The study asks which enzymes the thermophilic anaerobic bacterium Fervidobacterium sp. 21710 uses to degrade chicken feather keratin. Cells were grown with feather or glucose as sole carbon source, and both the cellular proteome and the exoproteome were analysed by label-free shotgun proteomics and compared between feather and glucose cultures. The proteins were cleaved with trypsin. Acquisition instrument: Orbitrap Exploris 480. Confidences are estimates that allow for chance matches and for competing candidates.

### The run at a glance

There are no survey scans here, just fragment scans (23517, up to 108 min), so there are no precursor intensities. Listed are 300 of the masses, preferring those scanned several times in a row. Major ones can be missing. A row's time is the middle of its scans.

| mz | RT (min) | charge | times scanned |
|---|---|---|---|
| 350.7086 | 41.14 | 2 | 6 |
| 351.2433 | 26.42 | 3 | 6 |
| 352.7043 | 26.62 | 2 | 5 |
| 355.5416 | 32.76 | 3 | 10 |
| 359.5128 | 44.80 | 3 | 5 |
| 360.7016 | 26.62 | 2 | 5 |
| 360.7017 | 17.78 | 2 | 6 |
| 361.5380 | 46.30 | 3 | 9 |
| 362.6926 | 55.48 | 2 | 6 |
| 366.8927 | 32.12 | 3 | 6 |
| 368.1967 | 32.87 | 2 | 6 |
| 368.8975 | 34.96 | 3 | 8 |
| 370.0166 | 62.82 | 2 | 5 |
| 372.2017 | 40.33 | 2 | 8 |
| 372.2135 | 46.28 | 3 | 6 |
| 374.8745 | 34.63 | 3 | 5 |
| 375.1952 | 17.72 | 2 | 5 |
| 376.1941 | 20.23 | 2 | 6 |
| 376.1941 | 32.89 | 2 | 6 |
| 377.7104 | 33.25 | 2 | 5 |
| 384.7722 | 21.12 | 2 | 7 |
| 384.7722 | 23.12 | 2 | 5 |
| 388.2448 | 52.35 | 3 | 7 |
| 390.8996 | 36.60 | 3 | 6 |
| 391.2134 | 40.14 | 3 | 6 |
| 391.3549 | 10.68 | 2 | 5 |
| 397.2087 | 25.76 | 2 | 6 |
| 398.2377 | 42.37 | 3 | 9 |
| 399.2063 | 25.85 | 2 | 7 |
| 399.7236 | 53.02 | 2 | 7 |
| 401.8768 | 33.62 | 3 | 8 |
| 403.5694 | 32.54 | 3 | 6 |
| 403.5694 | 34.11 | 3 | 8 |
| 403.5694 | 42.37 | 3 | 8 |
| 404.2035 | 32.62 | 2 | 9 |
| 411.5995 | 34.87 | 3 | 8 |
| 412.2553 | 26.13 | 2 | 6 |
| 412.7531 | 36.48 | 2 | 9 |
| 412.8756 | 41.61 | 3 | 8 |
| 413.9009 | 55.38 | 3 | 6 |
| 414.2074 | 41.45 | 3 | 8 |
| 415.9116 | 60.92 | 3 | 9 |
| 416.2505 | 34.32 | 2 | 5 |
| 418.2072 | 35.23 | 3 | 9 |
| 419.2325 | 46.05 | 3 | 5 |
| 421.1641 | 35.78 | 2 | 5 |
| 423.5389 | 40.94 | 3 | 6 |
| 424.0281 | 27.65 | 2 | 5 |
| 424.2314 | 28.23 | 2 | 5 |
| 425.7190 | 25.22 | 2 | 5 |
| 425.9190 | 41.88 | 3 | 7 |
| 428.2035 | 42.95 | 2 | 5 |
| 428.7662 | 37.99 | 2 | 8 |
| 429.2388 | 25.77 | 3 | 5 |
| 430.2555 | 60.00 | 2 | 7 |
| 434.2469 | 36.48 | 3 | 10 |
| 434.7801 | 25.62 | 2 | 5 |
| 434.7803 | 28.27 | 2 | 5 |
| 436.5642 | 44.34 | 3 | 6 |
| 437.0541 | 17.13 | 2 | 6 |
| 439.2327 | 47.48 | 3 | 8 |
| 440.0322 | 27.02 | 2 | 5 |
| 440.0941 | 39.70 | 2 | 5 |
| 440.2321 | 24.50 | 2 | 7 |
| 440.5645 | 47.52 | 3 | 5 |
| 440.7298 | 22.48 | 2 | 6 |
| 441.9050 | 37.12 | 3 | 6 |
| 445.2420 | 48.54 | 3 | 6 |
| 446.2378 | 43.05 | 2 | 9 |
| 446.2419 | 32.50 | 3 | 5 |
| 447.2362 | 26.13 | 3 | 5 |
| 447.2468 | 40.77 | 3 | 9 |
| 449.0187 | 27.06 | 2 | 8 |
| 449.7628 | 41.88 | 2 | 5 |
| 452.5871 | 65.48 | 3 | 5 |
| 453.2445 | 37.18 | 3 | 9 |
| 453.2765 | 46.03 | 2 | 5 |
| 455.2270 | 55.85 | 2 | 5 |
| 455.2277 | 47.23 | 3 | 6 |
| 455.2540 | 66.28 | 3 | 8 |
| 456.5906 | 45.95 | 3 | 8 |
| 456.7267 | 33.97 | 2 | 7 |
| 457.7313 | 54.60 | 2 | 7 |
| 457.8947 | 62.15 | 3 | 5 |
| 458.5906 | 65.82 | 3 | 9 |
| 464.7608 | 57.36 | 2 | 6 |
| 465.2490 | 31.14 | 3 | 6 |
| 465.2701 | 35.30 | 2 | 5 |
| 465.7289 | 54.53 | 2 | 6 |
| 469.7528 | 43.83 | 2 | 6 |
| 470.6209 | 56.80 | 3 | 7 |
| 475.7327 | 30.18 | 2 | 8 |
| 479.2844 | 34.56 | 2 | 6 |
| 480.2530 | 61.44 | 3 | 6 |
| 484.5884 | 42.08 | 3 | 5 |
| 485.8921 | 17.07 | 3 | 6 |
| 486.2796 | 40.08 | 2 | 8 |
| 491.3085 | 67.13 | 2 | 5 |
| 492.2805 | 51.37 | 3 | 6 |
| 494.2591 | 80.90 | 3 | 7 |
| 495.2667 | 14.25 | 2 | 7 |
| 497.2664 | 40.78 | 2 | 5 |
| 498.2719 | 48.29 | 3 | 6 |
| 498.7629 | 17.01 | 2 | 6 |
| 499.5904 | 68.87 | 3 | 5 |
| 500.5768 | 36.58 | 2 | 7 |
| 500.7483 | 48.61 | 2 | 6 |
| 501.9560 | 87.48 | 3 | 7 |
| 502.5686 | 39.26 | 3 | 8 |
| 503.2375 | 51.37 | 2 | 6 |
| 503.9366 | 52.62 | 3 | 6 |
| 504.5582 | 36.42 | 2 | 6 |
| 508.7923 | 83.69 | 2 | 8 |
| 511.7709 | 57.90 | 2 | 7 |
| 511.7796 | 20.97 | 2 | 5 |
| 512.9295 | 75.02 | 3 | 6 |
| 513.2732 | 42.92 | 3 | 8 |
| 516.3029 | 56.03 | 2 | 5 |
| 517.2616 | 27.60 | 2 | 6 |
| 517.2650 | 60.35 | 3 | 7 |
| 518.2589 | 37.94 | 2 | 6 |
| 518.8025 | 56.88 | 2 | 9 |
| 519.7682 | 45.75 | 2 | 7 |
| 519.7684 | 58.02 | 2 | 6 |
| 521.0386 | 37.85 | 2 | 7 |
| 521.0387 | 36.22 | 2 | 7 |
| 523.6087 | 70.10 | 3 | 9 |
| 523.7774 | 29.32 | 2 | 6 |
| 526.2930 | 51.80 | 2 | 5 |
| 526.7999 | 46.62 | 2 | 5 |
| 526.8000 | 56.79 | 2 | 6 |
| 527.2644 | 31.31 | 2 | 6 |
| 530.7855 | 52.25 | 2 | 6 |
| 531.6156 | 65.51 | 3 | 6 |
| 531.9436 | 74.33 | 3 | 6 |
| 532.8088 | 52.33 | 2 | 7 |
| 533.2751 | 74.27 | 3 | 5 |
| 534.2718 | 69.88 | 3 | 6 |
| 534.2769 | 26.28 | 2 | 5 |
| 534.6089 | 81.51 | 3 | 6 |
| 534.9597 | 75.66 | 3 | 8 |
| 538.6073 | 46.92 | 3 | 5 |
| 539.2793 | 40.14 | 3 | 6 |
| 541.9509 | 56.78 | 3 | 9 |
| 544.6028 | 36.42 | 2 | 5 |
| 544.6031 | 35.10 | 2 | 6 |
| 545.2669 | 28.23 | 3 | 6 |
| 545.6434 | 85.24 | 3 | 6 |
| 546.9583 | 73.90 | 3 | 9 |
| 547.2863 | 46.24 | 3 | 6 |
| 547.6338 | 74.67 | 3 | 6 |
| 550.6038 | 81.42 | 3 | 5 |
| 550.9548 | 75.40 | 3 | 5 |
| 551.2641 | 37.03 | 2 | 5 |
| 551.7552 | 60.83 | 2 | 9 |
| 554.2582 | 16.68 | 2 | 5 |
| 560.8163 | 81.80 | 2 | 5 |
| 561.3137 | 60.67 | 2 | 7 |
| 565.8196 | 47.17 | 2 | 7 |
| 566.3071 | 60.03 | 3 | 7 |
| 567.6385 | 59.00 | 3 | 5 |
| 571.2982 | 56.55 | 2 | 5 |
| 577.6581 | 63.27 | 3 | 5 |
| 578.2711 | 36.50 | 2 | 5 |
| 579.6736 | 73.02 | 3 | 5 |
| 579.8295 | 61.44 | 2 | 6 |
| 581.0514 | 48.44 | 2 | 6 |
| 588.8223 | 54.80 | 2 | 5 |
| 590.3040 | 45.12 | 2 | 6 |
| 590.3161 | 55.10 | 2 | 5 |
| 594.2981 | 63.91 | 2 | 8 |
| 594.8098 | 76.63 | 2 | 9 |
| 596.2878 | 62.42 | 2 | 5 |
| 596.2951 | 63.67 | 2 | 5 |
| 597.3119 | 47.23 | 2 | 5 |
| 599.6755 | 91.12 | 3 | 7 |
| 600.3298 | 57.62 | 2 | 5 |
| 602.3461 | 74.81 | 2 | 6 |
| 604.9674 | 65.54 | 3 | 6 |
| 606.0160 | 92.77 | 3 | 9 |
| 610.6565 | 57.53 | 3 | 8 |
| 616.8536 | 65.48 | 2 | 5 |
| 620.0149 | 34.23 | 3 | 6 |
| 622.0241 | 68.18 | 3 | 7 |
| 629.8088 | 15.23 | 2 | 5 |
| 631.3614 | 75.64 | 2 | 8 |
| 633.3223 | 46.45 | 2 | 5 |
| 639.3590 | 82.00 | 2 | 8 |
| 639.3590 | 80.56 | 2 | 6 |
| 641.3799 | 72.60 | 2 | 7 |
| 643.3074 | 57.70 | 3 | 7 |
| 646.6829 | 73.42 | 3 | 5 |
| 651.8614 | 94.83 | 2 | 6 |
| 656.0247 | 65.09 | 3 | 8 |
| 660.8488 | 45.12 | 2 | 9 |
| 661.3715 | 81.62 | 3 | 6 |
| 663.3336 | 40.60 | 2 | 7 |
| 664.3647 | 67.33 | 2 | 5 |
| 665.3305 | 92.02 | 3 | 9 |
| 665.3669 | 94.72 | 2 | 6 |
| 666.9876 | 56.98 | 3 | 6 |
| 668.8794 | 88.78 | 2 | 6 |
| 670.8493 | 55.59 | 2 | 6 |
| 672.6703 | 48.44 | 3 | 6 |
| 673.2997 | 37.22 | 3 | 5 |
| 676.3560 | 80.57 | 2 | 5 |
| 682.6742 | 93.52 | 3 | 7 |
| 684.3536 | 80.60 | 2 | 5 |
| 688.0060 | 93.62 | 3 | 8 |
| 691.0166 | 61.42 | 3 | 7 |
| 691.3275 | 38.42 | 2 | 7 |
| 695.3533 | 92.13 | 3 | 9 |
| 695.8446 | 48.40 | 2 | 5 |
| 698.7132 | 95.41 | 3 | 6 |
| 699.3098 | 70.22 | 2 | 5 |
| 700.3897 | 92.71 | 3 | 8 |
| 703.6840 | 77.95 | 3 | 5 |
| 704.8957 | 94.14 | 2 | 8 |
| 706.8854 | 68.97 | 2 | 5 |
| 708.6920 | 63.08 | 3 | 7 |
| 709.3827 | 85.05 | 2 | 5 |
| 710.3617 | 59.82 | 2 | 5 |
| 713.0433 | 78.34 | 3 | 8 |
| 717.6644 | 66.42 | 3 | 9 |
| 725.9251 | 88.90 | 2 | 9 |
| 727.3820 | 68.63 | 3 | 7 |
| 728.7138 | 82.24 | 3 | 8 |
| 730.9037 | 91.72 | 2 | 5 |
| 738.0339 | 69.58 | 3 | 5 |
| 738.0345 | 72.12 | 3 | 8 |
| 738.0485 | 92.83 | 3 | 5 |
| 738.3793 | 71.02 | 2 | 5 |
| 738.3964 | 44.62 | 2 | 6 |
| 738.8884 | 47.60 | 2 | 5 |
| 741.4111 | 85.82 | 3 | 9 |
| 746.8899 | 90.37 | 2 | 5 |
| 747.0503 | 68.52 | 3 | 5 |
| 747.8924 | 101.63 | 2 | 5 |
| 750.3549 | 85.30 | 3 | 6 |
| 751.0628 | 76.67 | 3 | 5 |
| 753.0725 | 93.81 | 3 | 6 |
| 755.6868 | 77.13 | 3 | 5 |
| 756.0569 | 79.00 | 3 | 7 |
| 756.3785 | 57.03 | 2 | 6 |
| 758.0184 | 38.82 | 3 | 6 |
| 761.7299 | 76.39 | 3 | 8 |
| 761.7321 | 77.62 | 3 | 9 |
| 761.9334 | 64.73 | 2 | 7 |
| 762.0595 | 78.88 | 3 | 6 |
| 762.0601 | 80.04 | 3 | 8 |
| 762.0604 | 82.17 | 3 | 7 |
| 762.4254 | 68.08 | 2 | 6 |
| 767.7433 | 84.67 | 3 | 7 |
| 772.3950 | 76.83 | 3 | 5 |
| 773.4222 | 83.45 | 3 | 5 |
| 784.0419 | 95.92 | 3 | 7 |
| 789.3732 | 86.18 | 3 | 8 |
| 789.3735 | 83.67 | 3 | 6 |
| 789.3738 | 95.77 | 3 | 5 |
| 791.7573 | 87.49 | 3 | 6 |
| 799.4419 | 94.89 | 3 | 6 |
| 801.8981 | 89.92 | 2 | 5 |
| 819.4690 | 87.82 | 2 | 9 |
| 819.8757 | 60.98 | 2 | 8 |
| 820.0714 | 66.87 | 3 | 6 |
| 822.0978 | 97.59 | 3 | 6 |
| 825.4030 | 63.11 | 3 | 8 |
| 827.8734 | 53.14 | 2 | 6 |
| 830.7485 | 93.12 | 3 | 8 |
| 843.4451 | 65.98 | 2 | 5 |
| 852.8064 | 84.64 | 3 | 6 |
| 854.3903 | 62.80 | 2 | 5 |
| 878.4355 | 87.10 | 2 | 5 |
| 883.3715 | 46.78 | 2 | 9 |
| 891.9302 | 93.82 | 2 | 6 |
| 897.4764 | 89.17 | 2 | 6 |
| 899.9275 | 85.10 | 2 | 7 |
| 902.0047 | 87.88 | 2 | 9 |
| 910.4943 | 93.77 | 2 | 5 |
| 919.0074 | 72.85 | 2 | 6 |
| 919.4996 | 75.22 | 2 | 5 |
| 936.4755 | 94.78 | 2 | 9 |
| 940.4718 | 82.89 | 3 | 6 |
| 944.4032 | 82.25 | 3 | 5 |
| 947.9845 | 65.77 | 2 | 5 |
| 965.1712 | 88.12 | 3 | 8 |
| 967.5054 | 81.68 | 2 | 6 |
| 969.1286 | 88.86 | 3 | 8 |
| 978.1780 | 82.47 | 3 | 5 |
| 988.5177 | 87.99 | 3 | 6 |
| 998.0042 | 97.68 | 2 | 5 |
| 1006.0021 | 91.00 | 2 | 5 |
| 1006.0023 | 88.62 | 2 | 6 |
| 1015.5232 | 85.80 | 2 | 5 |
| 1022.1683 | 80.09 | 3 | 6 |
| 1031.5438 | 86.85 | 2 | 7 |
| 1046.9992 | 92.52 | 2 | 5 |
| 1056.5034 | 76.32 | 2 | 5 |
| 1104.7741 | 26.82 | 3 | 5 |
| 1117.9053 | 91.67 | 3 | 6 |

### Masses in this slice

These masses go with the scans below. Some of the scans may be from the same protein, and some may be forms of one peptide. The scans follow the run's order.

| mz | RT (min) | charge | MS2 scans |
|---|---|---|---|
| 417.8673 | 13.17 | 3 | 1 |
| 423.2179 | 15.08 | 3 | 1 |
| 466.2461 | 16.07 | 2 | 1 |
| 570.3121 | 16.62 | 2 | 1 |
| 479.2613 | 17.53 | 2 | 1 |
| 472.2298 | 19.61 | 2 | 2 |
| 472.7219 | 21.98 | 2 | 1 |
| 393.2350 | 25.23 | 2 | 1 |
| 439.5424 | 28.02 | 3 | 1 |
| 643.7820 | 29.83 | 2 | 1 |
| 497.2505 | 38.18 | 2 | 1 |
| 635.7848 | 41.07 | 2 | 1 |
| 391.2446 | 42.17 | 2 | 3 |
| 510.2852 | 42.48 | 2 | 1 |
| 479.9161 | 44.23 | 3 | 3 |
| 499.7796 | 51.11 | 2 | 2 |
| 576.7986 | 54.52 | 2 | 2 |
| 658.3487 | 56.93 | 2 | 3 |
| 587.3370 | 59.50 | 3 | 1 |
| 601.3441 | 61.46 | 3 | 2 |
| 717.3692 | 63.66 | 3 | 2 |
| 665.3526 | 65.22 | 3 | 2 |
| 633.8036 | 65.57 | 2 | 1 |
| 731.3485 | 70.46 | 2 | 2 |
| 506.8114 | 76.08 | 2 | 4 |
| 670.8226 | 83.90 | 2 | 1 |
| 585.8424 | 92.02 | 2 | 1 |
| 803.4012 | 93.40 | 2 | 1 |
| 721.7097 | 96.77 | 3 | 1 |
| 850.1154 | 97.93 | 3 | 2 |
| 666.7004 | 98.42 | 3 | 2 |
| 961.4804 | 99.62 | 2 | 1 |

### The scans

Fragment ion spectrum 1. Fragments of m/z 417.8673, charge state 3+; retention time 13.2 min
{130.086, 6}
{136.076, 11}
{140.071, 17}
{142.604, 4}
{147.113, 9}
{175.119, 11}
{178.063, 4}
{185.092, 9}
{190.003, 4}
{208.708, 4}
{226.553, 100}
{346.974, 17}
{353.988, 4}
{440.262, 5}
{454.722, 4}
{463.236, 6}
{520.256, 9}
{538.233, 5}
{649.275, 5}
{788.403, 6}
Sequence: [Gln->pyro-Glu]-QTGGHGQYGHVK
Posterior probability: 99%
Runners-up: nothing close
Fragment assignments:
{130.086, 6} <y1-17>
{136.076, 11} <immonium Y>
{140.071, 17} <none>
{142.604, 4} <none>
{147.113, 9} <y1>
{175.119, 11} <none>
{178.063, 4} <none>
{185.092, 9} <a2>
{190.003, 4} <none>
{208.708, 4} <none>
{226.553, 100} <none>
{346.974, 17} <none>
{353.988, 4} <none>
{440.262, 5} <y4>
{454.722, 4} <y8-17^2>
{463.236, 6} <y8^2>
{520.256, 9} <y10^2>
{538.233, 5} <none>
{649.275, 5} <b7>
{788.403, 6} <y7>

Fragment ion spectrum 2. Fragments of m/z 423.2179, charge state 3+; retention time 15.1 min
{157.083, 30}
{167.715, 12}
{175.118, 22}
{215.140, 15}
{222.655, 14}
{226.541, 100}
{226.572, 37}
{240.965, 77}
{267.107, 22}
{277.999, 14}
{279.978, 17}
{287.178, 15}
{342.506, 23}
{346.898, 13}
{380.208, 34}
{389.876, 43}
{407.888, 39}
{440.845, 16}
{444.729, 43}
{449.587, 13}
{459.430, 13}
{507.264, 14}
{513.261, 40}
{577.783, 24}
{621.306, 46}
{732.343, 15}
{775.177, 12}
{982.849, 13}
Sequence: IEHEADELRR
Posterior probability: 99%
Runners-up: nothing close
Fragment assignments:
{157.083, 30} <none>
{167.715, 12} <none>
{175.118, 22} <y1>
{215.140, 15} <a2>
{222.655, 14} <y3^2>
{226.541, 100} <none>
{226.572, 37} <none>
{240.965, 77} <none>
{267.107, 22} <none>
{277.999, 14} <none>
{279.978, 17} <none>
{287.178, 15} <y4^2>
{342.506, 23} <y8^3>
{346.898, 13} <none>
{380.208, 34} <y6^2>
{389.876, 43} <none>
{407.888, 39} <none>
{440.845, 16} <none>
{444.729, 43} <y7^2>
{449.587, 13} <none>
{459.430, 13} <none>
{507.264, 14} <none>
{513.261, 40} <y8^2>
{577.783, 24} <y9^2>
{621.306, 46} <none>
{732.343, 15} <none>
{775.177, 12} <none>
{982.849, 13} <none>

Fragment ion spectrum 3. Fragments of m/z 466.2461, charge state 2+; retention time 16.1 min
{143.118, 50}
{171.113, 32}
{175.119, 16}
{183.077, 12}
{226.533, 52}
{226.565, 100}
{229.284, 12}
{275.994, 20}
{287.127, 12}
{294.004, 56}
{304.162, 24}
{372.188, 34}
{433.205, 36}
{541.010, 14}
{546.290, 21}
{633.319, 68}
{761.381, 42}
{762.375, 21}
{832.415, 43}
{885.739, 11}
Sequence: VAQSIEER
Posterior probability: 99%
Runners-up: nothing close
Fragment assignments:
{143.118, 50} <a2>
{171.113, 32} <b2>
{175.119, 16} <y1>
{183.077, 12} <none>
{226.533, 52} <none>
{226.565, 100} <none>
{229.284, 12} <none>
{275.994, 20} <none>
{287.127, 12} <none>
{294.004, 56} <none>
{304.162, 24} <y2>
{372.188, 34} <y6-18^2>
{433.205, 36} <y3>
{541.010, 14} <none>
{546.290, 21} <y4>
{633.319, 68} <y5>
{761.381, 42} <y6>
{762.375, 21} <none>
{832.415, 43} <y7>
{885.739, 11} <none>

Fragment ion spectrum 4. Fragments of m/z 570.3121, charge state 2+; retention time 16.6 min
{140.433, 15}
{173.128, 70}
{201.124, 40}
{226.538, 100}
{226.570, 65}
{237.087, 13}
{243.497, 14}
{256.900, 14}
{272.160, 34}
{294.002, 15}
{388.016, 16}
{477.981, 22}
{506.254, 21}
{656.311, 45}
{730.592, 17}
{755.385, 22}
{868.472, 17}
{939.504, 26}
Sequence: TVALVGHNGSGK
Posterior probability: 90%
Runners-up: nothing close
Fragment assignments:
{140.433, 15} <none>
{173.128, 70} <a2>
{201.124, 40} <b2>
{226.538, 100} <none>
{226.570, 65} <none>
{237.087, 13} <none>
{243.497, 14} <none>
{256.900, 14} <none>
{272.160, 34} <b3>
{294.002, 15} <none>
{388.016, 16} <none>
{477.981, 22} <none>
{506.254, 21} <none>
{656.311, 45} <y7>
{730.592, 17} <none>
{755.385, 22} <y8>
{868.472, 17} <y9>
{939.504, 26} <y10>

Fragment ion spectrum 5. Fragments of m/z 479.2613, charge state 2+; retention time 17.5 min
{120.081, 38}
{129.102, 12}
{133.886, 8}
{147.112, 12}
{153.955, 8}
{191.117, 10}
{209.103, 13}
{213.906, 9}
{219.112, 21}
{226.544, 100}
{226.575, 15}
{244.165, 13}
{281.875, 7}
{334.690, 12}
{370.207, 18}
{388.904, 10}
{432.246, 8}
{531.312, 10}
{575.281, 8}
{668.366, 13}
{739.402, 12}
Sequence: FAAHVTSPK
Posterior probability: 99%
Runners-up: nothing close
Fragment assignments:
{120.081, 38} <immonium F>
{129.102, 12} <y1-18>
{133.886, 8} <none>
{147.112, 12} <y1>
{153.955, 8} <none>
{191.117, 10} <a2>
{209.103, 13} <AH internal>
{213.906, 9} <none>
{219.112, 21} <b2>
{226.544, 100} <none>
{226.575, 15} <none>
{244.165, 13} <y2>
{281.875, 7} <none>
{334.690, 12} <y6^2>
{370.207, 18} <y7^2>
{388.904, 10} <none>
{432.246, 8} <y4>
{531.312, 10} <y5>
{575.281, 8} <none>
{668.366, 13} <y6>
{739.402, 12} <y7>

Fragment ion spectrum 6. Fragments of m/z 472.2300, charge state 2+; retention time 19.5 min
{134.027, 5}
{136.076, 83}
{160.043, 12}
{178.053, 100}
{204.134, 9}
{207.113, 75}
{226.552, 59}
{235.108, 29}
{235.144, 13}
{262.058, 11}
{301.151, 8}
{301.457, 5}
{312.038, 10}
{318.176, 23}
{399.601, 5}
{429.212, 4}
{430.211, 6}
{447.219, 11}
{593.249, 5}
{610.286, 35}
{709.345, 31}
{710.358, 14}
Sequence: AYVYENGK
Posterior probability: 99%
Runners-up: nothing close
Fragment assignments:
{134.027, 5} <none>
{136.076, 83} <immonium Y>
{160.043, 12} <none>
{178.053, 100} <none>
{204.134, 9} <y2>
{207.113, 75} <a2>
{226.552, 59} <none>
{235.108, 29} <b2>
{235.144, 13} <none>
{262.058, 11} <none>
{301.151, 8} <y3-17>
{301.457, 5} <none>
{312.038, 10} <none>
{318.176, 23} <y3>
{399.601, 5} <none>
{429.212, 4} <y4-18>
{430.211, 6} <none>
{447.219, 11} <y4>
{593.249, 5} <y5-17>
{610.286, 35} <y5>
{709.345, 31} <y6>
{710.358, 14} <none>

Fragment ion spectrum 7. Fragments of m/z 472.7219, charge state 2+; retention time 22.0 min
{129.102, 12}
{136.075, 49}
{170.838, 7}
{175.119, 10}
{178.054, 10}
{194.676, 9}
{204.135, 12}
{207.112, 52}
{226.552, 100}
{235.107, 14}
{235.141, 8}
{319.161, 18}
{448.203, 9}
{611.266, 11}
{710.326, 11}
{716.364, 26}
Compared with scan 6, the neutral mass is about 0.98 Da heavier. Recurring here: scan 6's b2 and y2. Moved by the same mass: scan 6's y3 to 319.16, y4 to 448.20, y5 to 611.27.
Sequence: AYVYEN[Deamidated]GK
Posterior probability: 99%
Runners-up: nothing close
Fragment assignments:
{129.102, 12} <y1-18>
{136.075, 49} <immonium Y>
{170.838, 7} <none>
{175.119, 10} <none>
{178.054, 10} <none>
{194.676, 9} <none>
{204.135, 12} <y2>
{207.112, 52} <a2>
{226.552, 100} <none>
{235.107, 14} <b2>
{235.141, 8} <none>
{319.161, 18} <y3>
{448.203, 9} <y4>
{611.266, 11} <y5>
{710.326, 11} <none>
{716.364, 26} <none>

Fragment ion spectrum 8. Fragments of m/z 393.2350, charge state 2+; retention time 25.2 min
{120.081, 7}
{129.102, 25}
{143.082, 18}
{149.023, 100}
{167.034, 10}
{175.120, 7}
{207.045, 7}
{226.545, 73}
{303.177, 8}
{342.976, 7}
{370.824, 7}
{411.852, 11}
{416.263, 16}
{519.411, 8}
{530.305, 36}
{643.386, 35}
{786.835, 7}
Sequence: AALNLQR
Posterior probability: 50%
Runners-up: AAINIQR [50%]
Fragment assignments for the leading candidate:
{120.081, 7} <none>
{129.102, 25} <none>
{143.082, 18} <b2>
{149.023, 100} <none>
{167.034, 10} <none>
{175.120, 7} <y1>
{207.045, 7} <none>
{226.545, 73} <none>
{303.177, 8} <y2>
{342.976, 7} <none>
{370.824, 7} <none>
{411.852, 11} <none>
{416.263, 16} <y3>
{519.411, 8} <none>
{530.305, 36} <y4>
{643.386, 35} <y5>
{786.835, 7} <none>

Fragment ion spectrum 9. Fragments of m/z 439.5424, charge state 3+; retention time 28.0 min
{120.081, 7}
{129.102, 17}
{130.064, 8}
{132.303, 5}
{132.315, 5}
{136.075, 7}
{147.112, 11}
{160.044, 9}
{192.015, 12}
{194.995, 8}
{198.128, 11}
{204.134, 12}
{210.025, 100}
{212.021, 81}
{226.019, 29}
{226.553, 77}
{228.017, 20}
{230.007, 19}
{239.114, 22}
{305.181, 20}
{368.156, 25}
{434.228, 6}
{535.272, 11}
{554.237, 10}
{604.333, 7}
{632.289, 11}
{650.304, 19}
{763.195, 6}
Sequence: THEWIDTETGK
Posterior probability: 99%
Runners-up: nothing close
Fragment assignments:
{120.081, 7} <none>
{129.102, 17} <y1-18>
{130.064, 8} <none>
{132.303, 5} <none>
{132.315, 5} <none>
{136.075, 7} <none>
{147.112, 11} <y1>
{160.044, 9} <none>
{192.015, 12} <none>
{194.995, 8} <none>
{198.128, 11} <none>
{204.134, 12} <y2>
{210.025, 100} <none>
{212.021, 81} <none>
{226.019, 29} <none>
{226.553, 77} <none>
{228.017, 20} <none>
{230.007, 19} <none>
{239.114, 22} <b2>
{305.181, 20} <y3>
{368.156, 25} <b3>
{434.228, 6} <y4>
{535.272, 11} <y5>
{554.237, 10} <b4>
{604.333, 7} <none>
{632.289, 11} <y6-18>
{650.304, 19} <y6>
{763.195, 6} <none>

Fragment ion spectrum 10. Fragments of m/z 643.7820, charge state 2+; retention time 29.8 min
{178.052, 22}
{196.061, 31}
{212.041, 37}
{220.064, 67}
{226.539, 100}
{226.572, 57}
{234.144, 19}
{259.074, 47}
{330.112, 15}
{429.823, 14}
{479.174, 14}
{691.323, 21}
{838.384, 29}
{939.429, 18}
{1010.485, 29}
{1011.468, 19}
Sequence: EM[Oxidation]ATFDDAGVSK
Posterior probability: 90%
Runners-up: nothing close
Fragment assignments:
{178.052, 22} <none>
{196.061, 31} <none>
{212.041, 37} <none>
{220.064, 67} <none>
{226.539, 100} <none>
{226.572, 57} <none>
{234.144, 19} <y2>
{259.074, 47} <b2-18>
{330.112, 15} <b3-18>
{429.823, 14} <none>
{479.174, 14} <TFDD internal>
{691.323, 21} <y7>
{838.384, 29} <y8>
{939.429, 18} <y9>
{1010.485, 29} <y10>
{1011.468, 19} <none>

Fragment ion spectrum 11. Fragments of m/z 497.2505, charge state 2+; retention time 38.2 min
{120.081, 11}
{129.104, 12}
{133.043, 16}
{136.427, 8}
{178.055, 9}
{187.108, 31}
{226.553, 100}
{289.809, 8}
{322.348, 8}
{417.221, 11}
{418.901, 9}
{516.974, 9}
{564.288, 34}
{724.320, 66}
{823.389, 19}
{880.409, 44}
Sequence: LGVC[Carbamidomethyl]FQNR
Posterior probability: 99%
Runners-up: nothing close
Fragment assignments:
{120.081, 11} <immonium F>
{129.104, 12} <none>
{133.043, 16} <immonium C(cam)>
{136.427, 8} <none>
{178.055, 9} <none>
{187.108, 31} <none>
{226.553, 100} <none>
{289.809, 8} <none>
{322.348, 8} <none>
{417.221, 11} <y3>
{418.901, 9} <none>
{516.974, 9} <none>
{564.288, 34} <y4>
{724.320, 66} <y5>
{823.389, 19} <y6>
{880.409, 44} <y7>

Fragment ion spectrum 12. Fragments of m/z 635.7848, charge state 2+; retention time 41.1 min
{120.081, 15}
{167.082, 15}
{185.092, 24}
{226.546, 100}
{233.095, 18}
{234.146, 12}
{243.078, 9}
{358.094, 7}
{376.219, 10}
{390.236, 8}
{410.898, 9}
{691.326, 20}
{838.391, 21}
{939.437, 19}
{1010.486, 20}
Compared with scan 10, this peptide measures about 15.99 Da lighter. Recurring here: that scan's y2, y7, y8, y9 and y10.
Sequence: EMATFDDAGVSK
Posterior probability: 99%
Runners-up: nothing close
Fragment assignments:
{120.081, 15} <immonium F>
{167.082, 15} <none>
{185.092, 24} <none>
{226.546, 100} <none>
{233.095, 18} <a2>
{234.146, 12} <y2>
{243.078, 9} <b2-18>
{358.094, 7} <none>
{376.219, 10} <none>
{390.236, 8} <y4>
{410.898, 9} <none>
{691.326, 20} <y7>
{838.391, 21} <y8>
{939.437, 19} <y9>
{1010.486, 20} <y10>

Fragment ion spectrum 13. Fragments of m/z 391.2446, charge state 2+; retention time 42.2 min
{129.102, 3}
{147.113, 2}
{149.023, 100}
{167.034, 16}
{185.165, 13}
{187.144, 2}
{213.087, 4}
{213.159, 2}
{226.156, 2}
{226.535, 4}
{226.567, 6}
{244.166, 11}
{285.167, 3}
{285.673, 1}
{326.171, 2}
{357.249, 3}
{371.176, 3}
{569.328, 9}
Sequence: VIPDLPK
Posterior probability: 95%
Runners-up: nothing close
Fragment assignments:
{129.102, 3} <y1-18>
{147.113, 2} <y1>
{149.023, 100} <none>
{167.034, 16} <none>
{185.165, 13} <a2>
{187.144, 2} <none>
{213.087, 4} <none>
{213.159, 2} <b2>
{226.156, 2} <y2-18>
{226.535, 4} <none>
{226.567, 6} <none>
{244.166, 11} <y2>
{285.167, 3} <y5^2>
{285.673, 1} <none>
{326.171, 2} <IPD internal>
{357.249, 3} <y3>
{371.176, 3} <none>
{569.328, 9} <y5>

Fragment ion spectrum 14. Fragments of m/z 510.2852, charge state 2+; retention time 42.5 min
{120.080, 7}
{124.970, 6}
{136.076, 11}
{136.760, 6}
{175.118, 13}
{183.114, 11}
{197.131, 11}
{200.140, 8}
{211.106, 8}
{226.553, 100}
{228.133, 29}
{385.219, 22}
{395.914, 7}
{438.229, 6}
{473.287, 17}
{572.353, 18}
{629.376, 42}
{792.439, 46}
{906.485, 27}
Sequence: INYGVANIR
Posterior probability: 99%
Runners-up: nothing close
Fragment assignments:
{120.080, 7} <none>
{124.970, 6} <none>
{136.076, 11} <immonium Y>
{136.760, 6} <none>
{175.118, 13} <y1>
{183.114, 11} <none>
{197.131, 11} <none>
{200.140, 8} <a2>
{211.106, 8} <b2-17>
{226.553, 100} <none>
{228.133, 29} <b2>
{385.219, 22} <y3-17>
{395.914, 7} <none>
{438.229, 6} <none>
{473.287, 17} <y4>
{572.353, 18} <y5>
{629.376, 42} <y6>
{792.439, 46} <y7>
{906.485, 27} <y8>

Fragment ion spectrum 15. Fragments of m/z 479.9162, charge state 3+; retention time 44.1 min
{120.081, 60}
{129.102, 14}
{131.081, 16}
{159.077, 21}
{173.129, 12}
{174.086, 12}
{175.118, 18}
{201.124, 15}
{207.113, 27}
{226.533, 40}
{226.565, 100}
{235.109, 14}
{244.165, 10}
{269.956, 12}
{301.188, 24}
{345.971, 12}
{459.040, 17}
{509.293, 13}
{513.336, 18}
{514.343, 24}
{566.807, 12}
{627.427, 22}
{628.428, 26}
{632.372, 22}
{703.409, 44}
Sequence: ASFDNSLASLKER
Posterior probability: 99%
Runners-up: nothing close
Fragment assignments:
{120.081, 60} <immonium F>
{129.102, 14} <none>
{131.081, 16} <a2>
{159.077, 21} <b2>
{173.129, 12} <none>
{174.086, 12} <none>
{175.118, 18} <y1>
{201.124, 15} <none>
{207.113, 27} <none>
{226.533, 40} <none>
{226.565, 100} <none>
{235.109, 14} <none>
{244.165, 10} <none>
{269.956, 12} <none>
{301.188, 24} <none>
{345.971, 12} <none>
{459.040, 17} <none>
{509.293, 13} <y9^2>
{513.336, 18} <none>
{514.343, 24} <none>
{566.807, 12} <y10^2>
{627.427, 22} <none>
{628.428, 26} <none>
{632.372, 22} <y5>
{703.409, 44} <y6>

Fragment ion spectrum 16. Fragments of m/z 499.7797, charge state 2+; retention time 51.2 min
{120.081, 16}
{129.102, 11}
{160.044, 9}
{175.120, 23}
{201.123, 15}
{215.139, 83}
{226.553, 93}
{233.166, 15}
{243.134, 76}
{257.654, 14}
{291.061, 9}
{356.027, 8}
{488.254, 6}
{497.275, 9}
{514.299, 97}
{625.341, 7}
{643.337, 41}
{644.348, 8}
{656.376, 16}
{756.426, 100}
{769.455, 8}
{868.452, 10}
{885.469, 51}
Sequence: IEIEPLER
Posterior probability: 99%
Runners-up: nothing close
Fragment assignments:
{120.081, 16} <none>
{129.102, 11} <none>
{160.044, 9} <none>
{175.120, 23} <y1>
{201.123, 15} <none>
{215.139, 83} <a2>
{226.553, 93} <none>
{233.166, 15} <none>
{243.134, 76} <b2>
{257.654, 14} <y4^2>
{291.061, 9} <none>
{356.027, 8} <none>
{488.254, 6} <none>
{497.275, 9} <y4-17>
{514.299, 97} <y4>
{625.341, 7} <none>
{643.337, 41} <y5>
{644.348, 8} <none>
{656.376, 16} <none>
{756.426, 100} <y6>
{769.455, 8} <none>
{868.452, 10} <none>
{885.469, 51} <y7>

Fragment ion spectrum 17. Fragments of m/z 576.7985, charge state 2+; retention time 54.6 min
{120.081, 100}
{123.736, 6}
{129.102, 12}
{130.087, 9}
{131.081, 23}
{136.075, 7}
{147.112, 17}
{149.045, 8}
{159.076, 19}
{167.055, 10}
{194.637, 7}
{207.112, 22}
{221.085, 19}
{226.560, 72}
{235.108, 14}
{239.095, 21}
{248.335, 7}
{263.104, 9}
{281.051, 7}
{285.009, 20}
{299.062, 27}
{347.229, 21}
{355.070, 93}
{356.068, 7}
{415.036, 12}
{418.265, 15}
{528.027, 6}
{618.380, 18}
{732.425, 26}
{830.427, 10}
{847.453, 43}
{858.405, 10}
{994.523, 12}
Relative to scan 15, this peptide measures about 285.14 Da lighter. The peaks in common include that scan's b2. Moved by the same mass: scan 15's y5 to 347.23 (y3 here), y6 to 418.27 (y4 here).
Sequence: ASFDNSLASLK
Posterior probability: 99%
Runners-up: nothing close
Fragment assignments:
{120.081, 100} <immonium F>
{123.736, 6} <none>
{129.102, 12} <y1-18>
{130.087, 9} <y1-17>
{131.081, 23} <a2>
{136.075, 7} <none>
{147.112, 17} <y1>
{149.045, 8} <none>
{159.076, 19} <b2>
{167.055, 10} <none>
{194.637, 7} <none>
{207.112, 22} <SF-28 internal>
{221.085, 19} <none>
{226.560, 72} <none>
{235.108, 14} <SF internal>
{239.095, 21} <none>
{248.335, 7} <none>
{263.104, 9} <FD internal>
{281.051, 7} <none>
{285.009, 20} <none>
{299.062, 27} <none>
{347.229, 21} <y3>
{355.070, 93} <none>
{356.068, 7} <none>
{415.036, 12} <none>
{418.265, 15} <y4>
{528.027, 6} <none>
{618.380, 18} <y6>
{732.425, 26} <y7>
{830.427, 10} <y8-17>
{847.453, 43} <y8>
{858.405, 10} <none>
{994.523, 12} <y9>

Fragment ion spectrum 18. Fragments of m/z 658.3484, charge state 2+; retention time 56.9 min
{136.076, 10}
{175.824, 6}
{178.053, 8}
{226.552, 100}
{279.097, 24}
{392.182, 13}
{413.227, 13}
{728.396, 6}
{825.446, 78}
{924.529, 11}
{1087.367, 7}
Sequence: YDIVPPNIQEK
Posterior probability: 90%
Runners-up: nothing close
Fragment assignments:
{136.076, 10} <immonium Y>
{175.824, 6} <none>
{178.053, 8} <none>
{226.552, 100} <none>
{279.097, 24} <b2>
{392.182, 13} <b3>
{413.227, 13} <y7^2>
{728.396, 6} <y6>
{825.446, 78} <y7>
{924.529, 11} <none>
{1087.367, 7} <none>

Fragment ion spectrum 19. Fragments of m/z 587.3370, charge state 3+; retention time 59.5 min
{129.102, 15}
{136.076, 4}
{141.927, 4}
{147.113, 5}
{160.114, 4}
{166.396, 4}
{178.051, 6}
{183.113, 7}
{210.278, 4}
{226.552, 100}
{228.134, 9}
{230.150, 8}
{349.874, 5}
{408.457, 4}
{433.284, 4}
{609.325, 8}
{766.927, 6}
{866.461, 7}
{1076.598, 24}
Sequence: LNNLTKPIGSLGYLEK
Posterior probability: 90%
Runners-up: nothing close
Fragment assignments:
{129.102, 15} <y1-18>
{136.076, 4} <immonium Y>
{141.927, 4} <none>
{147.113, 5} <y1>
{160.114, 4} <none>
{166.396, 4} <none>
{178.051, 6} <none>
{183.113, 7} <none>
{210.278, 4} <none>
{226.552, 100} <none>
{228.134, 9} <b2>
{230.150, 8} <none>
{349.874, 5} <none>
{408.457, 4} <none>
{433.284, 4} <none>
{609.325, 8} <y5>
{766.927, 6} <none>
{866.461, 7} <y8>
{1076.598, 24} <y10>

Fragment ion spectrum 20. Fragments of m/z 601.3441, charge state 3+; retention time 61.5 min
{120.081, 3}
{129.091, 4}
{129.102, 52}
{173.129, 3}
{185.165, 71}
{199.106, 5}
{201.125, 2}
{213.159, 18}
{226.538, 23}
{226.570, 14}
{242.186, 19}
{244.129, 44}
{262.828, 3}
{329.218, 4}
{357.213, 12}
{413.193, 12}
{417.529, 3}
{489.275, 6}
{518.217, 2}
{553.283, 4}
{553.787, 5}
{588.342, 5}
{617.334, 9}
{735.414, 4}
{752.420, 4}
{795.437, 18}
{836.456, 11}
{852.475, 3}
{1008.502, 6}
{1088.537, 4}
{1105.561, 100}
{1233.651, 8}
Sequence: VISGVLKPGDTFVNVTR
Posterior probability: 99%
Runners-up: nothing close
Fragment assignments:
{120.081, 3} <immonium F>
{129.091, 4} <none>
{129.102, 52} <none>
{173.129, 3} <none>
{185.165, 71} <a2>
{199.106, 5} <none>
{201.125, 2} <none>
{213.159, 18} <b2>
{226.538, 23} <none>
{226.570, 14} <none>
{242.186, 19} <LK internal>
{244.129, 44} <SGV internal>
{262.828, 3} <none>
{329.218, 4} <a4>
{357.213, 12} <b4>
{413.193, 12} <none>
{417.529, 3} <none>
{489.275, 6} <y4>
{518.217, 2} <none>
{553.283, 4} <y10^2>
{553.787, 5} <none>
{588.342, 5} <y5>
{617.334, 9} <y11^2>
{735.414, 4} <y6>
{752.420, 4} <none>
{795.437, 18} <y15^2>
{836.456, 11} <y7>
{852.475, 3} <none>
{1008.502, 6} <y9>
{1088.537, 4} <y10-17>
{1105.561, 100} <y10>
{1233.651, 8} <y11>

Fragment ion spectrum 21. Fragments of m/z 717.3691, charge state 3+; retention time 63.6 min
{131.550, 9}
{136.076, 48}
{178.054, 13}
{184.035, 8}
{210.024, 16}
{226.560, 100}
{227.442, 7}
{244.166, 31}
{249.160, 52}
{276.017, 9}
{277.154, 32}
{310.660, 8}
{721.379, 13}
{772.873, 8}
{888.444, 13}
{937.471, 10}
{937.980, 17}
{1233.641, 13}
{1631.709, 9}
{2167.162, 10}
Sequence: IYVFAADHGVVEQGVSAYPK
Posterior probability: 60%
Runners-up: nothing close
Fragment assignments:
{131.550, 9} <none>
{136.076, 48} <immonium Y>
{178.054, 13} <none>
{184.035, 8} <none>
{210.024, 16} <none>
{226.560, 100} <none>
{227.442, 7} <none>
{244.166, 31} <y2>
{249.160, 52} <a2>
{276.017, 9} <none>
{277.154, 32} <b2>
{310.660, 8} <none>
{721.379, 13} <y7>
{772.873, 8} <none>
{888.444, 13} <none>
{937.471, 10} <y18^2>
{937.980, 17} <y18^2 isotope>
{1233.641, 13} <y12>
{1631.709, 9} <none>
{2167.162, 10} <none>

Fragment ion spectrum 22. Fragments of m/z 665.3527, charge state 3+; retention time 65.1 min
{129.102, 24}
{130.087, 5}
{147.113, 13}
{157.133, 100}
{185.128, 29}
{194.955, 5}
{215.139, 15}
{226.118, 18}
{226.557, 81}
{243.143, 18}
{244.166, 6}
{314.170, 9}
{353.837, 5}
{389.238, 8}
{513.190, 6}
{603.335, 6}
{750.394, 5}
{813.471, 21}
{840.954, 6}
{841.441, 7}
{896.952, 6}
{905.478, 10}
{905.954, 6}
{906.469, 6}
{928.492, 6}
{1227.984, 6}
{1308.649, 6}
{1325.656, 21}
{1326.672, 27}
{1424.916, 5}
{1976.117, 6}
Sequence: AIEINKPNADDPIDVLEK
Posterior probability: 90%
Runners-up: nothing close
Fragment assignments:
{129.102, 24} <y1-18>
{130.087, 5} <y1-17>
{147.113, 13} <y1>
{157.133, 100} <a2>
{185.128, 29} <b2>
{194.955, 5} <none>
{215.139, 15} <none>
{226.118, 18} <none>
{226.557, 81} <none>
{243.143, 18} <NK internal>
{244.166, 6} <none>
{314.170, 9} <b3>
{353.837, 5} <none>
{389.238, 8} <y3>
{513.190, 6} <PNADD internal>
{603.335, 6} <y5>
{750.394, 5} <none>
{813.471, 21} <y7>
{840.954, 6} <y15^2>
{841.441, 7} <none>
{896.952, 6} <y16-17^2>
{905.478, 10} <none>
{905.954, 6} <none>
{906.469, 6} <none>
{928.492, 6} <y8>
{1227.984, 6} <none>
{1308.649, 6} <none>
{1325.656, 21} <y12>
{1326.672, 27} <none>
{1424.916, 5} <none>
{1976.117, 6} <none>

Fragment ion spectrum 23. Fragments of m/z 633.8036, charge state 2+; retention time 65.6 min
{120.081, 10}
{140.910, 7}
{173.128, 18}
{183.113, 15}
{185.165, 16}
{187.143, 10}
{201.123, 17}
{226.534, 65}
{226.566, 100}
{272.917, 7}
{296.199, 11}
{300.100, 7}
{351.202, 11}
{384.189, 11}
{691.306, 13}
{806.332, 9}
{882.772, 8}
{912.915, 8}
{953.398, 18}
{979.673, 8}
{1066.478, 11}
Sequence: VTLFDGSYHEV
Posterior probability: 99%
Runners-up: nothing close
Fragment assignments:
{120.081, 10} <immonium F>
{140.910, 7} <none>
{173.128, 18} <a2>
{183.113, 15} <b2-18>
{185.165, 16} <none>
{187.143, 10} <none>
{201.123, 17} <b2>
{226.534, 65} <none>
{226.566, 100} <none>
{272.917, 7} <none>
{296.199, 11} <b3-18>
{300.100, 7} <none>
{351.202, 11} <none>
{384.189, 11} <y3>
{691.306, 13} <y6>
{806.332, 9} <y7>
{882.772, 8} <none>
{912.915, 8} <none>
{953.398, 18} <y8>
{979.673, 8} <none>
{1066.478, 11} <y9>

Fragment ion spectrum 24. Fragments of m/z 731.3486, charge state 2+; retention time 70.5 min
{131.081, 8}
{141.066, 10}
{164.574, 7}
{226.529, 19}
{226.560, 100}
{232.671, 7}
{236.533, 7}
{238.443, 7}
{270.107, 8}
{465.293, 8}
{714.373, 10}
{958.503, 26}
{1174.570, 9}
Sequence: ASETDPFVGYTFK
Posterior probability: 90%
Runners-up: nothing close
Fragment assignments:
{131.081, 8} <a2>
{141.066, 10} <b2-18>
{164.574, 7} <none>
{226.529, 19} <none>
{226.560, 100} <none>
{232.671, 7} <none>
{236.533, 7} <none>
{238.443, 7} <none>
{270.107, 8} <b3-18>
{465.293, 8} <none>
{714.373, 10} <y6>
{958.503, 26} <y8>
{1174.570, 9} <y10>

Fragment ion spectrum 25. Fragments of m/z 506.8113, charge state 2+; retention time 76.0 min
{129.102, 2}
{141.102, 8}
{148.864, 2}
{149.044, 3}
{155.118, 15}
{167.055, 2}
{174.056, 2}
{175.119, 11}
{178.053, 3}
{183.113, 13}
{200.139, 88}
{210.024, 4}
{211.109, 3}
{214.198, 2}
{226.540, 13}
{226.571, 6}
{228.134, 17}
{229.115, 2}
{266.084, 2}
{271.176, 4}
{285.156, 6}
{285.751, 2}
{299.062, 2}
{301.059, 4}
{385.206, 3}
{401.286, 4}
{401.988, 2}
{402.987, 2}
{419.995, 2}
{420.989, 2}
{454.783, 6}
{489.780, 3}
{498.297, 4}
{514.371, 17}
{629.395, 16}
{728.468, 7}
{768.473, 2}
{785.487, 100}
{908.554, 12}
Sequence: NIGVDILLR
Posterior probability: 99%
Runners-up: nothing close
Fragment assignments:
{129.102, 2} <none>
{141.102, 8} <none>
{148.864, 2} <none>
{149.044, 3} <none>
{155.118, 15} <none>
{167.055, 2} <none>
{174.056, 2} <none>
{175.119, 11} <y1>
{178.053, 3} <none>
{183.113, 13} <none>
{200.139, 88} <a2>
{210.024, 4} <none>
{211.109, 3} <b2-17>
{214.198, 2} <none>
{226.540, 13} <none>
{226.571, 6} <none>
{228.134, 17} <b2>
{229.115, 2} <none>
{266.084, 2} <none>
{271.176, 4} <y2-17>
{285.156, 6} <b3>
{285.751, 2} <none>
{299.062, 2} <none>
{301.059, 4} <none>
{385.206, 3} <IGVD internal>
{401.286, 4} <y3>
{401.988, 2} <none>
{402.987, 2} <none>
{419.995, 2} <none>
{420.989, 2} <none>
{454.783, 6} <none>
{489.780, 3} <none>
{498.297, 4} <p-17^2>
{514.371, 17} <y4>
{629.395, 16} <y5>
{728.468, 7} <y6>
{768.473, 2} <none>
{785.487, 100} <y7>
{908.554, 12} <none>

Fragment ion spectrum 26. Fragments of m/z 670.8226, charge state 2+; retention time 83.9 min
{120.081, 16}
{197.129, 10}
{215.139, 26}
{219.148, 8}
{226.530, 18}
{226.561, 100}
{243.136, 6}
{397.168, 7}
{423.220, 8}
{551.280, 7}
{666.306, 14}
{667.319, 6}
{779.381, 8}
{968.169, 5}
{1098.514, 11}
Sequence: ELGDFIDGAFEK
Posterior probability: 90%
Runners-up: nothing close
Fragment assignments:
{120.081, 16} <immonium F>
{197.129, 10} <none>
{215.139, 26} <a2>
{219.148, 8} <none>
{226.530, 18} <none>
{226.561, 100} <none>
{243.136, 6} <b2>
{397.168, 7} <b4-18>
{423.220, 8} <y3>
{551.280, 7} <y5>
{666.306, 14} <y6>
{667.319, 6} <none>
{779.381, 8} <y7>
{968.169, 5} <none>
{1098.514, 11} <y10>

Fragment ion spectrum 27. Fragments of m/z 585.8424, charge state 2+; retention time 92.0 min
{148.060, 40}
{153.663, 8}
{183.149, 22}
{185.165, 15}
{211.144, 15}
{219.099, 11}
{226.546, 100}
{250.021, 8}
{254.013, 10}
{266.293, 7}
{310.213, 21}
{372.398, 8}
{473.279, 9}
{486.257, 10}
Sequence: IVPIVYPIGAE
Posterior probability: 80%
Runners-up: nothing close
Fragment assignments:
{148.060, 40} <y1>
{153.663, 8} <none>
{183.149, 22} <none>
{185.165, 15} <a2>
{211.144, 15} <none>
{219.099, 11} <y2>
{226.546, 100} <none>
{250.021, 8} <none>
{254.013, 10} <none>
{266.293, 7} <none>
{310.213, 21} <b3>
{372.398, 8} <none>
{473.279, 9} <PIVY internal>
{486.257, 10} <y5>

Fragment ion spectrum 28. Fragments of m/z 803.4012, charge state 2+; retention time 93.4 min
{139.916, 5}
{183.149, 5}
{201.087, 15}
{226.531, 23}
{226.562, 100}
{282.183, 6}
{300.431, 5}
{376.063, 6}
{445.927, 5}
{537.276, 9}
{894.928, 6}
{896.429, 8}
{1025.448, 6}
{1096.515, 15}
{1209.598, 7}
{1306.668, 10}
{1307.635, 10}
Sequence: AEVPLAEMLDFQSR
Posterior probability: 90%
Runners-up: nothing close
Fragment assignments:
{139.916, 5} <none>
{183.149, 5} <none>
{201.087, 15} <b2>
{226.531, 23} <none>
{226.562, 100} <none>
{282.183, 6} <PLA internal>
{300.431, 5} <none>
{376.063, 6} <none>
{445.927, 5} <none>
{537.276, 9} <y4>
{894.928, 6} <none>
{896.429, 8} <y7>
{1025.448, 6} <none>
{1096.515, 15} <y9>
{1209.598, 7} <y10>
{1306.668, 10} <y11>
{1307.635, 10} <none>

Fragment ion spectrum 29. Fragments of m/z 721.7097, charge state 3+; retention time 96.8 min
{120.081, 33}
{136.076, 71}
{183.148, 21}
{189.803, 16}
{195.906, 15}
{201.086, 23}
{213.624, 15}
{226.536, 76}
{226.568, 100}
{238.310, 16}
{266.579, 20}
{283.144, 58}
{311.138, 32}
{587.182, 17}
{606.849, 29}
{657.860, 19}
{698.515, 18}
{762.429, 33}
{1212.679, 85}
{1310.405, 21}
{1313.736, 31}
Sequence: YFAEEPITPEELWAALRK
Posterior probability: 60%
Runners-up: nothing close
Fragment assignments:
{120.081, 33} <immonium F>
{136.076, 71} <immonium Y>
{183.148, 21} <none>
{189.803, 16} <none>
{195.906, 15} <none>
{201.086, 23} <AE internal>
{213.624, 15} <none>
{226.536, 76} <none>
{226.568, 100} <none>
{238.310, 16} <none>
{266.579, 20} <none>
{283.144, 58} <a2>
{311.138, 32} <b2>
{587.182, 17} <none>
{606.849, 29} <y10^2>
{657.860, 19} <none>
{698.515, 18} <none>
{762.429, 33} <y13^2>
{1212.679, 85} <y10>
{1310.405, 21} <none>
{1313.736, 31} <y11>

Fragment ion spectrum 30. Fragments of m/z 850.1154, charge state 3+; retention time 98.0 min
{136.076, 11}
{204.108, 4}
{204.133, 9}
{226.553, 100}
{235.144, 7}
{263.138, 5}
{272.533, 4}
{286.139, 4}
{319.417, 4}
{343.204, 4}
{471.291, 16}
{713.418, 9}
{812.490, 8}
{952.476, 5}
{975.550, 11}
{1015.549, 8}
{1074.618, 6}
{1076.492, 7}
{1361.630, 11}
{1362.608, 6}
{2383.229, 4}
Sequence: VGVSNYAQEQLGDIVYVELPAVGK
Posterior probability: 90%
Runners-up: nothing close
Fragment assignments:
{136.076, 11} <immonium Y>
{204.108, 4} <none>
{204.133, 9} <y2>
{226.553, 100} <none>
{235.144, 7} <none>
{263.138, 5} <none>
{272.533, 4} <none>
{286.139, 4} <LGD internal>
{319.417, 4} <none>
{343.204, 4} <none>
{471.291, 16} <y5>
{713.418, 9} <y7>
{812.490, 8} <y8>
{952.476, 5} <none>
{975.550, 11} <y9>
{1015.549, 8} <none>
{1074.618, 6} <y10>
{1076.492, 7} <b10>
{1361.630, 11} <b13>
{1362.608, 6} <none>
{2383.229, 4} <none>

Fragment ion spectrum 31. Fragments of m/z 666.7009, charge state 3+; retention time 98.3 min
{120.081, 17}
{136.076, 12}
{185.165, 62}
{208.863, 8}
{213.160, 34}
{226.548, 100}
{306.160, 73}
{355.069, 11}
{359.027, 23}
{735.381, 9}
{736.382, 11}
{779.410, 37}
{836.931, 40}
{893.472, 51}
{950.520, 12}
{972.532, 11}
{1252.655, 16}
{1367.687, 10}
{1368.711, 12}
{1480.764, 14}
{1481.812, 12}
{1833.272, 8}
Sequence: VLLDAMNLRPILDLDMR
Posterior probability: 90%
Runners-up: nothing close
Fragment assignments:
{120.081, 17} <none>
{136.076, 12} <none>
{185.165, 62} <a2>
{208.863, 8} <none>
{213.160, 34} <b2>
{226.548, 100} <none>
{306.160, 73} <y2>
{355.069, 11} <none>
{359.027, 23} <none>
{735.381, 9} <y12-17^2>
{736.382, 11} <none>
{779.410, 37} <y13^2>
{836.931, 40} <y14^2>
{893.472, 51} <y15^2>
{950.520, 12} <none>
{972.532, 11} <none>
{1252.655, 16} <none>
{1367.687, 10} <none>
{1368.711, 12} <none>
{1480.764, 14} <none>
{1481.812, 12} <none>
{1833.272, 8} <none>

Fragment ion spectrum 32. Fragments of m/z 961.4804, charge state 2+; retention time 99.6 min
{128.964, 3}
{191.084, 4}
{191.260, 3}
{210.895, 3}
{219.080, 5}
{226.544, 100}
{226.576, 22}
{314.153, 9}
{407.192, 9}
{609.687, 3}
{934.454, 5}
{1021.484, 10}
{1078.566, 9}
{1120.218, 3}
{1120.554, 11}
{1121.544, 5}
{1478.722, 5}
Sequence: MSIIEDIVSLDDALMEK
Posterior probability: 90%
Runners-up: nothing close
Fragment assignments:
{128.964, 3} <none>
{191.084, 4} <a2>
{191.260, 3} <none>
{210.895, 3} <none>
{219.080, 5} <b2>
{226.544, 100} <none>
{226.576, 22} <none>
{314.153, 9} <b3-18>
{407.192, 9} <y3>
{609.687, 3} <none>
{934.454, 5} <y8>
{1021.484, 10} <y9>
{1078.566, 9} <none>
{1120.218, 3} <none>
{1120.554, 11} <y10>
{1121.544, 5} <none>
{1478.722, 5} <none>

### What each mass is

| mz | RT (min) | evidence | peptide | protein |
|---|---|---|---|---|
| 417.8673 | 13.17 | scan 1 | [Gln->pyro-Glu]-QTGGHGQYGHVK | Elongation factor G (A0A172T4E6) |
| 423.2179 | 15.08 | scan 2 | IEHEADELRR | DUF47 domain-containing protein (A0A7V4KDU9) |
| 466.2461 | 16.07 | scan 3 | VAQSIEER | Gfo/Idh/MocA family oxidoreductase (A0A7V4NGU1) |
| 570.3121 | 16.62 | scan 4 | TVALVGHNGSGK | Elongation factor G (A0A172T4E6) |
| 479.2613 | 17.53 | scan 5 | FAAHVTSPK | ABC transporter substrate-binding protein (A0A172T4D6) |
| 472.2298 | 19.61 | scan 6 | AYVYENGK | Elongation factor G (A0A172T4E6) |
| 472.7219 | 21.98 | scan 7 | AYVYEN[Deamidated]GK | Elongation factor G (A0A172T4E6) |
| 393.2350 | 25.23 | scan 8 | AALNLQR (I or L uncertain) | 6-phosphofructokinase (A0A172T3L6) |
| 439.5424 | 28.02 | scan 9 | THEWIDTETGK | gcvH |
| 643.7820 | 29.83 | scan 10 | EM[Oxidation]ATFDDAGVSK | cobT |
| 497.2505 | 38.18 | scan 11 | LGVC[Carbamidomethyl]FQNR | Gfo/Idh/MocA family oxidoreductase (A0A7V4NGU1) |
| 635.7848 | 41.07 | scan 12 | EMATFDDAGVSK | cobT |
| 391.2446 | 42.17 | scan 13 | VIPDLPK | cobT |
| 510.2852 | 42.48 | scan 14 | INYGVANIR | Gfo/Idh/MocA family oxidoreductase (A0A7V4NGU1) |
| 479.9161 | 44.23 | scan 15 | ASFDNSLASLKER | Elongation factor G (A0A172T4E6) |
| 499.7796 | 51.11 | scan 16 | IEIEPLER | Elongation factor G (A0A172T4E6) |
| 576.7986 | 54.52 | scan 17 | ASFDNSLASLK | Elongation factor G (A0A172T4E6) |
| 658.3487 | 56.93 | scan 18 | YDIVPPNIQEK | Elongation factor G (A0A172T4E6) |
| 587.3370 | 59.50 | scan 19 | LNNLTKPIGSLGYLEK | cobT |
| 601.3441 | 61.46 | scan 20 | VISGVLKPGDTFVNVTR | Elongation factor G (A0A172T4E6) |
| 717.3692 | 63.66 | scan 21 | IYVFAADHGVVEQGVSAYPK (uncertain) | cobT, if the peptide is right |
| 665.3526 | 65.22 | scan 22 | AIEINKPNADDPIDVLEK | cobT |
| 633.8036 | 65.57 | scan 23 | VTLFDGSYHEV | Elongation factor G (A0A172T4E6) |
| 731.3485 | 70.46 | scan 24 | ASETDPFVGYTFK | Elongation factor G (A0A172T4E6) |
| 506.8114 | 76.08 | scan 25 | NIGVDILLR | Elongation factor G (A0A172T4E6) |
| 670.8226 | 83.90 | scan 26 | ELGDFIDGAFEK | M3 family oligoendopeptidase (A0A7V4NDX8) |
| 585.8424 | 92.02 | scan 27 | IVPIVYPIGAE (uncertain) | Elongation factor G (A0A172T4E6), if the peptide is right |
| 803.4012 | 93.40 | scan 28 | AEVPLAEMLDFQSR | Elongation factor G (A0A172T4E6) |
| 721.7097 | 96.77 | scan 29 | YFAEEPITPEELWAALRK (uncertain) | Elongation factor G (A0A172T4E6), if the peptide is right |
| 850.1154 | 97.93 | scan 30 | VGVSNYAQEQLGDIVYVELPAVGK | gcvH |
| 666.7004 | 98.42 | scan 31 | VLLDAMNLRPILDLDMR | cobT |
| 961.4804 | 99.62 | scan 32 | MSIIEDIVSLDDALMEK | a variant or close relative of Elongation factor G (A0A172T4E6) |

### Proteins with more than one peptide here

- Scans 1, 4, 6, 7, 15, 16, 17, 18, 20, 23, 24, 25, 28 and 32: 13 peptides of Elongation factor G (JM64_07730, A0A172T4E6, Fervidobacterium pennivorans) or of its close relatives. Scans 27 and 29 may belong here too.
- Scans 3, 11 and 14: 3 peptides of Gfo/Idh/MocA family oxidoreductase (ENT78_05920, A0A7V4NGU1, Fervidobacterium pennivorans). These scans cover residues 48-55, 128-135 and 155-163 of its 368 residues.
- Scans 9 and 30: 2 peptides of Glycine cleavage system H protein (gcvH, A0A7V4NFU3, Fervidobacterium pennivorans). These scans cover residues 7-41 of its 117 residues.
- Scans 10, 12, 13, 19, 22 and 31: 5 peptides of Nicotinate-nucleotide--dimethylbenzimidazole phosphoribosyltransferase (cobT, A0A172T5J4, Fervidobacterium pennivorans). These scans cover residues 4-19, 31-37, 200-217, 278-294 and 317-328 of its 333 residues. Scan 21 may belong here too.